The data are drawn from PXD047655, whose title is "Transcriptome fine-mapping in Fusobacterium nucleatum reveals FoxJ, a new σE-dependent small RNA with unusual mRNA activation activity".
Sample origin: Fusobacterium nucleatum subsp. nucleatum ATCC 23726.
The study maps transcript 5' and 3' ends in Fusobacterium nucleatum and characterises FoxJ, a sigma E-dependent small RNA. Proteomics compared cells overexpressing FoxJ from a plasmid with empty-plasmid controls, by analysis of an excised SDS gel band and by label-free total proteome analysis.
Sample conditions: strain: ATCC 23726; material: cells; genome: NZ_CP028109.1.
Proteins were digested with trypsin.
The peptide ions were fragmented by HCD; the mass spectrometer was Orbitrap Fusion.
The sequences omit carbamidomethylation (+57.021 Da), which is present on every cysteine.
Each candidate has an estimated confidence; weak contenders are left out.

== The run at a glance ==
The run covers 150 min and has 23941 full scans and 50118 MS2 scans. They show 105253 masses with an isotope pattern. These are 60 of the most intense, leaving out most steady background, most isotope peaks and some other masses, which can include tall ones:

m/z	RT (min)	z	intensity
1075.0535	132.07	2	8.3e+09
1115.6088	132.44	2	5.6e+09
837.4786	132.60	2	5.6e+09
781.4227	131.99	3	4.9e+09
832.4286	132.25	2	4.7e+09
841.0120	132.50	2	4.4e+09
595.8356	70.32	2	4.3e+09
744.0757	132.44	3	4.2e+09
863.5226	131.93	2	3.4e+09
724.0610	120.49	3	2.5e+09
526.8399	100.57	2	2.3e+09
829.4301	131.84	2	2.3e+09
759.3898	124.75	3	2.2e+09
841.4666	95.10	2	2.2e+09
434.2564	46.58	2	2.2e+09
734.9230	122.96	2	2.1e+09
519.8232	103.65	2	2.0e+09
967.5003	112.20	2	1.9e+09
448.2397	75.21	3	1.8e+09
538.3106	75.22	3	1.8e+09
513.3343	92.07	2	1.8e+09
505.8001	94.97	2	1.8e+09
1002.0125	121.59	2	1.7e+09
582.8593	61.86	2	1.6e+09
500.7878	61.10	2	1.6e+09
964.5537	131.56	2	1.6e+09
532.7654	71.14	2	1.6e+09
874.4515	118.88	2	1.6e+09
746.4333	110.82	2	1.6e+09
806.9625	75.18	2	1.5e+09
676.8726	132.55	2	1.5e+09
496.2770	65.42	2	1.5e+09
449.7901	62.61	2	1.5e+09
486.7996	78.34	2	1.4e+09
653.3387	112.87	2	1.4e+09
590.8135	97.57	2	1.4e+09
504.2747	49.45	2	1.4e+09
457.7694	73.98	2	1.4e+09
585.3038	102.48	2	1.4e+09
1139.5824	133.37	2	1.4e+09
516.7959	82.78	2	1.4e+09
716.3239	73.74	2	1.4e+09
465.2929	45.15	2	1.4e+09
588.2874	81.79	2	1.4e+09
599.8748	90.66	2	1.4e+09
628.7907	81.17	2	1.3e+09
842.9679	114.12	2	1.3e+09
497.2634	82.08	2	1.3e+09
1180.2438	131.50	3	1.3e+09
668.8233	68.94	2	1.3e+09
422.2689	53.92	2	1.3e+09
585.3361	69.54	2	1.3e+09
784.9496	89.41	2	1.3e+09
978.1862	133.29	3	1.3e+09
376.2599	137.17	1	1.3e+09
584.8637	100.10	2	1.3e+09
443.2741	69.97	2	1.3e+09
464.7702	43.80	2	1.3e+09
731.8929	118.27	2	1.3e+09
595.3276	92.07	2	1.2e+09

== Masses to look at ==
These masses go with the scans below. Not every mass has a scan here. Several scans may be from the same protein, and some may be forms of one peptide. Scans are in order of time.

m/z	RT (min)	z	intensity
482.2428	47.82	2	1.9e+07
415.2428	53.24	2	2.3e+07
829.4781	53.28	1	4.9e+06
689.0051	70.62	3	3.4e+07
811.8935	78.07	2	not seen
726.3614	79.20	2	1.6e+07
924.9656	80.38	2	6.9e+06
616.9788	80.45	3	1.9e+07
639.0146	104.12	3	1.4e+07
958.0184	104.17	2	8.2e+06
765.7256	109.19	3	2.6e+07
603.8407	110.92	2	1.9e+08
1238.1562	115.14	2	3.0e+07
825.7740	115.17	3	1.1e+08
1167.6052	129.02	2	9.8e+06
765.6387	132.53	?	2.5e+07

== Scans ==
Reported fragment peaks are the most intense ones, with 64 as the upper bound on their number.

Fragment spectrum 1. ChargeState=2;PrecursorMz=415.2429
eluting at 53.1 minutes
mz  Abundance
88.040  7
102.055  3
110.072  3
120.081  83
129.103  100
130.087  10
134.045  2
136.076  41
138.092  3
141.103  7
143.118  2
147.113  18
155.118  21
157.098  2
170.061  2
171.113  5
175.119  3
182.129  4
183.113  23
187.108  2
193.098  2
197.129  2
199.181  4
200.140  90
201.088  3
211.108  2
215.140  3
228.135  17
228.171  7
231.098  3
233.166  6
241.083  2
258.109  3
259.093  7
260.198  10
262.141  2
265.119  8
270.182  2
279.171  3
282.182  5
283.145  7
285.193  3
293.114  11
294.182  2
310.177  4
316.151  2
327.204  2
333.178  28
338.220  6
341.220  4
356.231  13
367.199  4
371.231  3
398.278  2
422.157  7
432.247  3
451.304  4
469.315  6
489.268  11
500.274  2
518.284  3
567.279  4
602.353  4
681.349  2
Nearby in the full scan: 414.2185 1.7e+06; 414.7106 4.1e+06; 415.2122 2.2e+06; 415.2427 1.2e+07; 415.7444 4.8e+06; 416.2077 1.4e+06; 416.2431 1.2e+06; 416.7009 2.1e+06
Peptide candidates:
- NLIGVKAD: 85%
- NIINDIK: 15%
More than one sequence is compatible with the scan.
From: Transcriptional regulator, MarR family (HMPREF0397_0330, D5RAU5)
Ions assigned, assuming the first: y1 at 134.045, y3 at 333.178, y4 at 432.247, y5 at 489.268, y6 at 602.353, b2 at 228.135, b3 at 341.220, y3-NH3 at 316.151, b2-NH3 at 211.108, a2 at 200.140, internal IGV at 270.182, internal GVK at 285.193, internal GVKA at 356.231, internal IGVK at 398.278, immonium D at 88.040

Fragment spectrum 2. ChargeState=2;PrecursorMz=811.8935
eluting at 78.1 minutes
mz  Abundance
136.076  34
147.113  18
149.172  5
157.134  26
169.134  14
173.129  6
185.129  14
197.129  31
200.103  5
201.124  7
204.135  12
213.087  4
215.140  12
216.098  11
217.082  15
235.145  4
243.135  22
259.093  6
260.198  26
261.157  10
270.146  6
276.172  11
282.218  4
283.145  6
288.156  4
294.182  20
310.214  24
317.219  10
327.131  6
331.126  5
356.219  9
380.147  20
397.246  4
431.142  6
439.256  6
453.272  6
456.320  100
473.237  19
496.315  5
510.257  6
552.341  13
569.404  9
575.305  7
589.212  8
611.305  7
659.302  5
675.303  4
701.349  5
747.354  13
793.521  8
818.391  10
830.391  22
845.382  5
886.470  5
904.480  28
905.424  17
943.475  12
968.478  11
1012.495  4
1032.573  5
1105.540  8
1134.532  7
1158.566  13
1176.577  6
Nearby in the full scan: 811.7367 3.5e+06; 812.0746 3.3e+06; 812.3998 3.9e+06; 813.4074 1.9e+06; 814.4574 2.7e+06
Peptide candidates:
- TDYFKPM(+15.99)TITDFK: 98%
From: Transcriptional regulator, MarR family (HMPREF0397_0330, D5RAU5)
Ions assigned: y1 at 147.113, y2 at 294.182, y4 at 510.257, y8 at 968.478, b2 at 217.082, b3 at 380.147, y2-H2O at 276.172, y8-CH4SO at 904.480, y9-CH4SO at 1032.573, immonium Y at 136.076
Probably co-isolated: KIESNEEISQVASISAGDEEIGK, 3+, precursor 811.74. Ions: y2 at 204.135, y3 at 317.219, y5 at 575.305, b6 at 701.349, y7 at 747.354, y8 at 818.391, b7 at 830.391, y9 at 905.424, b8 at 943.475, y11 at 1105.540, b10 at 1158.566, y12 at 1176.577

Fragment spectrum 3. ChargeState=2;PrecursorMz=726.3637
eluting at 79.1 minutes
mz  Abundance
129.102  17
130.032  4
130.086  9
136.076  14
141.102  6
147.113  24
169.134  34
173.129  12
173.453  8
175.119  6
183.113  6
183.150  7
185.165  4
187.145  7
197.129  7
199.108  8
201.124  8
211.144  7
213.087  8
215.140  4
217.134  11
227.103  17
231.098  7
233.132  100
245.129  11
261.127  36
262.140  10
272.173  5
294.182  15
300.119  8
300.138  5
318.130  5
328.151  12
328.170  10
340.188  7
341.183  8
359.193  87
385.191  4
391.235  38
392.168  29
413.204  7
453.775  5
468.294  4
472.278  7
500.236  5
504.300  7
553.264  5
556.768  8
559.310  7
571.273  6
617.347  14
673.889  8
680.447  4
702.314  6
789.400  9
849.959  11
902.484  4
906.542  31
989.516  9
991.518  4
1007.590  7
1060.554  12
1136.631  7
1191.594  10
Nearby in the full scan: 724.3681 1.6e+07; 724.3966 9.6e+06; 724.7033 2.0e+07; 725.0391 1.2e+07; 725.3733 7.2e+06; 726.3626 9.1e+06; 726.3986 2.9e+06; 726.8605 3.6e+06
Peptide candidates:
- M(+15.99)IMASITESIPDK: 99%
From: Transcriptional regulator, MarR family (HMPREF0397_0330, D5RAU5)
Ions assigned: y1 at 147.113, y2 at 262.140, y3 at 359.193, y4 at 472.278, y5 at 559.310, y7 at 789.400, y8 at 902.484, y9 at 989.516, y10 at 1060.554, y11 at 1191.594, b2 at 261.127, b3 at 392.168, y1-H2O at 129.102, y1-NH3 at 130.086, y3-H2O at 341.183, b2-CH4SO at 197.129, b3-CH4SO at 328.170, a2 at 233.132, internal SI-CO at 173.129, internal SI-H2O at 183.113, internal IP-CO at 183.150, internal IT-CO at 187.145, internal SI at 201.124, internal IP at 211.144, internal PD at 213.087, internal IT at 215.140, internal TE at 231.098, internal TES-H2O at 300.119, internal TES at 318.130, internal SIPD at 413.204

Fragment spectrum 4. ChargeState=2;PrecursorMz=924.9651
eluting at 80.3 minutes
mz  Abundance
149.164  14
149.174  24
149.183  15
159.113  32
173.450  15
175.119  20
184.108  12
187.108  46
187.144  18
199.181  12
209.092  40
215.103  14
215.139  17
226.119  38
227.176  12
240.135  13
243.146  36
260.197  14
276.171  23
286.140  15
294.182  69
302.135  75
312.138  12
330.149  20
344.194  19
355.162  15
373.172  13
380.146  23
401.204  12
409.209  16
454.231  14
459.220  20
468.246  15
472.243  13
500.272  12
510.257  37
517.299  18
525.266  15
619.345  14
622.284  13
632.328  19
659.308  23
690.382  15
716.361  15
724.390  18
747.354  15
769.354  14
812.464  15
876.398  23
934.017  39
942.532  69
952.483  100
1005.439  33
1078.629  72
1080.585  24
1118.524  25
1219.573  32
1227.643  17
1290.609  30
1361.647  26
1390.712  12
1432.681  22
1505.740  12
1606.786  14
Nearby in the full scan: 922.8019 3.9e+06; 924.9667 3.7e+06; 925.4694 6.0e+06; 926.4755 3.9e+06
Peptide candidates:
- NKTDYFKPMTITDFK: 99%
From: Transcriptional regulator, MarR family (HMPREF0397_0330, D5RAU5)
Ions assigned: y2 at 294.182, y3 at 409.209, y4 at 510.257, y6 at 724.390, y8 at 952.483, y9 at 1080.585, y10 at 1227.643, y11 at 1390.712, y12 at 1505.740, y13 at 1606.786, b2 at 243.146, b3 at 344.194, b4 at 459.220, b5 at 622.284, b6 at 769.354, y2-H2O at 276.171, b2-NH3 at 226.119, internal PMT-H2O at 312.138, internal PMT at 330.149, internal TDY at 380.146, internal PMTITD at 659.308

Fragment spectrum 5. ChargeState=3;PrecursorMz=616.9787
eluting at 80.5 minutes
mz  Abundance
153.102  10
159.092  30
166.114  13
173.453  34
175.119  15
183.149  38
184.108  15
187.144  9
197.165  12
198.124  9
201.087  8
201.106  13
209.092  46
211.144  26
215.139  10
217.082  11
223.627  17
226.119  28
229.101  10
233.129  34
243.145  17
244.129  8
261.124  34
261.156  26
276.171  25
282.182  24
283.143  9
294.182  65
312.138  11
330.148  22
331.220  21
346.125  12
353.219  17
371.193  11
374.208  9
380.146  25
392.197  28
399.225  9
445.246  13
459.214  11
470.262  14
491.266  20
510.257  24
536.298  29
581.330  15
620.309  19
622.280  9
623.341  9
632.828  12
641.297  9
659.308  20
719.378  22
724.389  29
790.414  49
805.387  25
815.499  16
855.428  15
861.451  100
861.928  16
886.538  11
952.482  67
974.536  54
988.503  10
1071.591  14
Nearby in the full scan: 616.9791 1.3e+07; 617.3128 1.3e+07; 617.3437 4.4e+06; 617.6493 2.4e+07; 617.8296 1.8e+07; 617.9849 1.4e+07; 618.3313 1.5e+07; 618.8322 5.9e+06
Same neutral mass as scan 4, in a different charge state and at about the same time. Shared peaks include scan 4's b2, b5, y2, y4, y6 and y8.
Peptide candidates:
- NKTDYFKPMTITDFK: 99%
From: Transcriptional regulator, MarR family (HMPREF0397_0330, D5RAU5)
Ions assigned: y2 at 294.182, y4 at 510.257, y5 at 623.341, y6 at 724.389, y7 at 855.428, y8 at 952.482, b2 at 243.145, b5 at 622.280, y2-H2O at 276.171, b2-NH3 at 226.119

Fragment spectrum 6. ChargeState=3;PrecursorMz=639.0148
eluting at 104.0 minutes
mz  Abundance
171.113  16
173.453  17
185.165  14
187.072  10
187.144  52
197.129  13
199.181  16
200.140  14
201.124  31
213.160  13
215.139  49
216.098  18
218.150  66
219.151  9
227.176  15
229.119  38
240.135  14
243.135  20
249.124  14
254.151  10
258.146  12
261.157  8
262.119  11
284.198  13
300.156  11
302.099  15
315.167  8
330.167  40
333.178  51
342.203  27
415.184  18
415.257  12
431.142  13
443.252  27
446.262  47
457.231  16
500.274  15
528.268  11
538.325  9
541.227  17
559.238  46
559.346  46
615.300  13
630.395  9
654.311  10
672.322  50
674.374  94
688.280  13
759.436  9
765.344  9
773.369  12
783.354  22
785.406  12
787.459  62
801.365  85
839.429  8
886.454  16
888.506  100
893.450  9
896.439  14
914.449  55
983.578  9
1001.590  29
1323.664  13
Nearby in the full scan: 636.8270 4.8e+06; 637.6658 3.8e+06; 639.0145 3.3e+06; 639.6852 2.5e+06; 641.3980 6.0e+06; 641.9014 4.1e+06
Peptide candidates:
- IEKEDGEILTLDILDAK: 99%
From: Transcriptional regulator, MarR family (HMPREF0397_0330, D5RAU5)
Ions assigned: y2 at 218.150, y3 at 333.178, y4 at 446.262, y5 at 559.346, y6 at 674.374, y7 at 787.459, y8 at 888.506, y9 at 1001.590, b2 at 243.135, b4 at 500.274, b5 at 615.300, b6 at 672.322, b7 at 801.365, b8 at 914.449, y2-H2O at 200.140, y2-NH3 at 201.124, y3-H2O at 315.167, y9-H2O at 983.578, b6-H2O at 654.311, b7-H2O at 783.354, b8-H2O at 896.439, a2 at 215.139, a7 at 773.369, a8 at 886.454, internal GE at 187.072, internal IL-CO at 199.181, internal IL at 227.176, internal LD at 229.119, internal EK-H2O at 240.135, internal EK at 258.146, internal GEI at 300.156, internal EDG at 302.099, internal TLD at 330.167, internal LDI at 342.203, internal DGEI at 415.184, internal EDGE at 431.142, internal LTLD at 443.252, internal DILD at 457.231

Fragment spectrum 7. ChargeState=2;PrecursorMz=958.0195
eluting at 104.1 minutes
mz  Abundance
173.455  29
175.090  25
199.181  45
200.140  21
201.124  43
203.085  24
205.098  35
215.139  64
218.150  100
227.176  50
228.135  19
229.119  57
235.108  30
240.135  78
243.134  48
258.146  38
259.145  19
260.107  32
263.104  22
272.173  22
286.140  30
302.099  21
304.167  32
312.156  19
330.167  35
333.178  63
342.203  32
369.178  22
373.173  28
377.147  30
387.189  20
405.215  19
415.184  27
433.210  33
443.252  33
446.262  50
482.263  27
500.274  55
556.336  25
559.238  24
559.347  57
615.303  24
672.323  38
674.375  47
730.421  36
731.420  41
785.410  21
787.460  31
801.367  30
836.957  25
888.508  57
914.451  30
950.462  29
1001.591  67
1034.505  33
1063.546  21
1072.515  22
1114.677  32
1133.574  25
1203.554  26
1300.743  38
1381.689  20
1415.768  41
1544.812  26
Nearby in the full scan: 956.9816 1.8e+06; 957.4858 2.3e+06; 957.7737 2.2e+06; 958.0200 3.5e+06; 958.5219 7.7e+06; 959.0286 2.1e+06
Same neutral mass as scan 6, at another charge and at about the same time. The peaks in common include that scan's y2, y3, y4, y5, y6, y7, y8 and y9.
Peptide candidates:
- IEKEDGEILTLDILDAK: 99%
From: Transcriptional regulator, MarR family (HMPREF0397_0330, D5RAU5)
Ions assigned: y2 at 218.150, y3 at 333.178, y4 at 446.262, y5 at 559.347, y6 at 674.375, y7 at 787.460, y8 at 888.508, y9 at 1001.591, y10 at 1114.677, y12 at 1300.743, y13 at 1415.768, y14 at 1544.812, y15++ at 836.957, b2 at 243.134, b4 at 500.274, b5 at 615.303, b6 at 672.323, b7 at 801.367, b8 at 914.451, y2-H2O at 200.140, y2-NH3 at 201.124, b4-H2O at 482.263, a2 at 215.139, internal IL-CO at 199.181, internal IL at 227.176, internal LD at 229.119, internal EK-H2O at 240.135, internal EK at 258.146, internal EDG at 302.099, internal TLD-H2O at 312.156, internal TLD at 330.167, internal LDI at 342.203, internal EKE-H2O at 369.178, internal KED at 373.173, internal EKE at 387.189, internal DGEI at 415.184, internal LTLD at 443.252

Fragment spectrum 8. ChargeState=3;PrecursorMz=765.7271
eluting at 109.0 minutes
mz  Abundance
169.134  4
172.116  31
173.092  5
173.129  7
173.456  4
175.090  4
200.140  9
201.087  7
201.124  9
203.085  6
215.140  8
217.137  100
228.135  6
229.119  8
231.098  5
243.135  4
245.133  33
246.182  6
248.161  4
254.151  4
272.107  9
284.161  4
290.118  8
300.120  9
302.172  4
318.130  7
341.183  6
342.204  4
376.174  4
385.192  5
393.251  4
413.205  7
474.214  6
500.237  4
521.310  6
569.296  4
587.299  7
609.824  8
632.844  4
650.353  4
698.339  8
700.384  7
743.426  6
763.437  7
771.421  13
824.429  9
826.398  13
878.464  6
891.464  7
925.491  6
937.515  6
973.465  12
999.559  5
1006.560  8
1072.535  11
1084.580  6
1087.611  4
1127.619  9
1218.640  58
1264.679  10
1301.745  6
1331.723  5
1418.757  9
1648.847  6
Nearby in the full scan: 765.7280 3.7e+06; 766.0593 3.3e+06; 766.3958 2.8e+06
Peptide candidates:
- MIMASITESIPDKDLEQFVK: 99%
From: Transcriptional regulator, MarR family (HMPREF0397_0330, D5RAU5)
Ions assigned: y2 at 246.182, y3 at 393.251, y4 at 521.310, y5 at 650.353, y6 at 763.437, y7 at 878.464, y8 at 1006.560, y10 at 1218.640, y10++ at 609.824, y11 at 1331.723, y12 at 1418.757, y14 at 1648.847, b2 at 245.133, b3 at 376.174, a2 at 217.137, internal SI-CO at 173.129, internal MA-CO at 175.090, internal SI at 201.124, internal MA at 203.085, internal IT at 215.140, internal DL at 229.119, internal TE at 231.098, internal LE at 243.135, internal MAS-H2O at 272.107, internal SIT-H2O at 284.161, internal MAS at 290.118, internal TES-H2O at 300.120, internal SIT at 302.172, internal TES at 318.130, internal PDK at 341.183, internal SIPD at 413.205, internal PDKDL at 569.296, internal PDKDLE at 698.339

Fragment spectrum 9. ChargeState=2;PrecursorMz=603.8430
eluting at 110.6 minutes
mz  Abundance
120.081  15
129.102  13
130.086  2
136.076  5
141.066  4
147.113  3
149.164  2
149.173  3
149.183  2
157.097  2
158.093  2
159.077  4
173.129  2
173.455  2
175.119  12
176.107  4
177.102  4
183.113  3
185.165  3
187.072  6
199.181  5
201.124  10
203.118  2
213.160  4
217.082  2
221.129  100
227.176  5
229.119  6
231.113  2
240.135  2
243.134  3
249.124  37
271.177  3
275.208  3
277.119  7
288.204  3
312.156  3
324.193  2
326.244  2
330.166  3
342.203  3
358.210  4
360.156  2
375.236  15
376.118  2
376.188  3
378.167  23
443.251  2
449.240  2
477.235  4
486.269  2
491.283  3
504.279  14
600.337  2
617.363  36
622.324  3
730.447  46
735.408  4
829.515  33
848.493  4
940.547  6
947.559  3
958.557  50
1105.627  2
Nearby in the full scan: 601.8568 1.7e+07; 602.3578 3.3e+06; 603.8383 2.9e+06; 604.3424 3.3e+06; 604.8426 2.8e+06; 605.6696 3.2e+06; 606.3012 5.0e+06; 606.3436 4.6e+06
Peptide candidates:
- TFEVILESLR: 99%
From: Transcriptional regulator, MarR family (HMPREF0397_0330, D5RAU5)
Ions assigned: y1 at 175.119, y2 at 288.204, y3 at 375.236, y4 at 504.279, y5 at 617.363, y6 at 730.447, y7 at 829.515, y8 at 958.557, y9 at 1105.627, b2 at 249.124, b3 at 378.167, b4 at 477.235, y1-NH3 at 158.093, y2-NH3 at 271.177, y3-NH3 at 358.210, y4-H2O at 486.269, y5-NH3 at 600.337, y8-H2O at 940.547, b2-H2O at 231.113, b3-H2O at 360.156, a2 at 221.129, a4 at 449.240, internal SL-CO at 173.129, internal SL-H2O at 183.113, internal VI-CO at 185.165, internal IL-CO at 199.181, internal SL at 201.124, internal VI at 213.160, internal ES at 217.082, internal IL at 227.176, internal EV at 229.119, internal LE at 243.134, internal FE at 277.119, internal LES-H2O at 312.156, internal EVI-H2O at 324.193, internal VIL at 326.244, internal LES at 330.166, internal EVI at 342.203, internal FEV at 376.188, internal ILES at 443.251, immonium F at 120.081

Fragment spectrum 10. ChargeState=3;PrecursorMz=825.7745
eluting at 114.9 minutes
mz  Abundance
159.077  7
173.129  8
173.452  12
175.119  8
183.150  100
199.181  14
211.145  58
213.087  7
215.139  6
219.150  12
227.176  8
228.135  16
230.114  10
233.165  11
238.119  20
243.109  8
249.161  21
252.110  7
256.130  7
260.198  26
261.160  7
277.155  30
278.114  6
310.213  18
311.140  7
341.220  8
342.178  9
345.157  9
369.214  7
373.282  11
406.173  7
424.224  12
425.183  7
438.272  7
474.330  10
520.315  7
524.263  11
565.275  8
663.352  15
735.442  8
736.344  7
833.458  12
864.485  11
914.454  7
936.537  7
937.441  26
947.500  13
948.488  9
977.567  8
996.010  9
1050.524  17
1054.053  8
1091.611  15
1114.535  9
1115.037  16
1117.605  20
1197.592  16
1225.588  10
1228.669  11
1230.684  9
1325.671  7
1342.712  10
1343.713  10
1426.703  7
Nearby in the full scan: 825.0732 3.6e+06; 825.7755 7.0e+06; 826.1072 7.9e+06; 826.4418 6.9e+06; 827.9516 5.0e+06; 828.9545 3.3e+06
Peptide candidates:
- GTPIVQNYFLNHNIENFTLLK: 99%
From: Transcriptional regulator, MarR family (HMPREF0397_0330, D5RAU5)
Ions assigned: y2 at 260.198, y3 at 373.282, y4 at 474.330, y6 at 735.442, y7 at 864.485, y8 at 977.567, y9 at 1091.611, y10 at 1228.669, y11 at 1342.712, y17++ at 1054.053, b2 at 159.077, b3 at 256.130, b4 at 369.214, y11-NH3++ at 663.352, y16-NH3++ at 996.010, b3-H2O at 238.119, a3 at 228.135, a4 at 341.220, internal PIV at 310.213, internal VQN at 342.178, internal QNY at 406.173, internal YFL at 424.224, internal NYF at 425.183, internal PIVQ at 438.272, y11 13C at 1343.713

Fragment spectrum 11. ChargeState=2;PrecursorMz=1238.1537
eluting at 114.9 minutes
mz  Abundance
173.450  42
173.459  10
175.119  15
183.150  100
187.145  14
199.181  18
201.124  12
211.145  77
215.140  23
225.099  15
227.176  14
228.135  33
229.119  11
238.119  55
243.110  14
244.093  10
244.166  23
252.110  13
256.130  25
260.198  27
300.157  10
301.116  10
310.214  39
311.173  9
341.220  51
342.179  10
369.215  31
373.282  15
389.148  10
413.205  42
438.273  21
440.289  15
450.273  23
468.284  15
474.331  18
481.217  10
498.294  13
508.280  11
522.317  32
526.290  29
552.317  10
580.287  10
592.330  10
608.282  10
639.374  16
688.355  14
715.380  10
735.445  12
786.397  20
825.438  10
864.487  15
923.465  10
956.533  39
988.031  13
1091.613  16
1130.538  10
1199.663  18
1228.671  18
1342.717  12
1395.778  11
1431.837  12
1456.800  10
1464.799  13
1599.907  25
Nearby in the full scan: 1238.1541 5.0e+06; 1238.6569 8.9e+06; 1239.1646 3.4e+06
The same neutral mass as scan 10, at another charge and at about the same time. Recurring here: scan 10's y2, y3, y4, y6, y7, y9, y10 and y11.
Peptide candidates:
- GTPIVQNYFLNHNIENFTLLK: 99%
From: Transcriptional regulator, MarR family (HMPREF0397_0330, D5RAU5)
Ions assigned: y2 at 260.198, y3 at 373.282, y4 at 474.331, y6 at 735.445, y7 at 864.487, y9 at 1091.613, y10 at 1228.671, y11 at 1342.717, b3 at 256.130, b4 at 369.215, b5 at 468.284, b3-H2O at 238.119, b5-H2O at 450.273, a3 at 228.135, a4 at 341.220, a5 at 440.289, internal PIV at 310.214, internal VQN at 342.179, internal PIVQ at 438.273, internal PIVQN at 552.317, internal PIVQNY at 715.380

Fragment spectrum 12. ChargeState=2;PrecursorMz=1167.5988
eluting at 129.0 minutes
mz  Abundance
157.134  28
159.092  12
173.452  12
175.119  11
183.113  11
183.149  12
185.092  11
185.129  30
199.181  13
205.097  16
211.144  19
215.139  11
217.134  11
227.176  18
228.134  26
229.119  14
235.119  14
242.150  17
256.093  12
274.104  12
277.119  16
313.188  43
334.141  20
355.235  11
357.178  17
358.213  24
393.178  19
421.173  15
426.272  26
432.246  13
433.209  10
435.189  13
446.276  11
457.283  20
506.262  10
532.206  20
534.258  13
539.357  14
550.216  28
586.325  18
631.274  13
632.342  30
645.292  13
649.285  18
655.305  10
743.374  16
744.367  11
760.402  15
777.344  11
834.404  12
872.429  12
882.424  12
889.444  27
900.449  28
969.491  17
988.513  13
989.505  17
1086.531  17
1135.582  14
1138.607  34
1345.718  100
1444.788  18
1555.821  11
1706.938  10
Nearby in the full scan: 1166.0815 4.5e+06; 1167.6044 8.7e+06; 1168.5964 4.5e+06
Peptide candidates: unassigned

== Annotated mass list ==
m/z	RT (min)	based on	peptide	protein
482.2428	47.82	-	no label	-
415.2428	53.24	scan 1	NLIGVKAD	Transcriptional regulator, MarR family (D5RAU5)
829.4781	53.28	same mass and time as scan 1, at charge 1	NLIGVKAD	Transcriptional regulator, MarR family (D5RAU5)
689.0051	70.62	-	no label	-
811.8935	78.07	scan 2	TDYFKPM(+15.99)TITDFK	Transcriptional regulator, MarR family (D5RAU5)
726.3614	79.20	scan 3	M(+15.99)IMASITESIPDK	Transcriptional regulator, MarR family (D5RAU5)
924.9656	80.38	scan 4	NKTDYFKPMTITDFK	Transcriptional regulator, MarR family (D5RAU5)
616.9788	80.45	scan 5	NKTDYFKPMTITDFK	Transcriptional regulator, MarR family (D5RAU5)
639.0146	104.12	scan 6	IEKEDGEILTLDILDAK	Transcriptional regulator, MarR family (D5RAU5)
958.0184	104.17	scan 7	IEKEDGEILTLDILDAK	Transcriptional regulator, MarR family (D5RAU5)
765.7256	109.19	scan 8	MIMASITESIPDKDLEQFVK	Transcriptional regulator, MarR family (D5RAU5)
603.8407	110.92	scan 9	TFEVILESLR	Transcriptional regulator, MarR family (D5RAU5)
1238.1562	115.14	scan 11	GTPIVQNYFLNHNIENFTLLK	Transcriptional regulator, MarR family (D5RAU5)
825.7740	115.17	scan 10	GTPIVQNYFLNHNIENFTLLK	Transcriptional regulator, MarR family (D5RAU5)
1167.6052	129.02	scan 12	no label	-
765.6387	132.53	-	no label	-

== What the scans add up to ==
- Scans 1, 2, 3, 4, 5, 6, 7, 8, 9, 10 and 11: 8 peptides of Transcriptional regulator, MarR family (HMPREF0397_0330, D5RAU5). These scans cover residues 113-157, 169-189 and 201-225 of its 225 residues.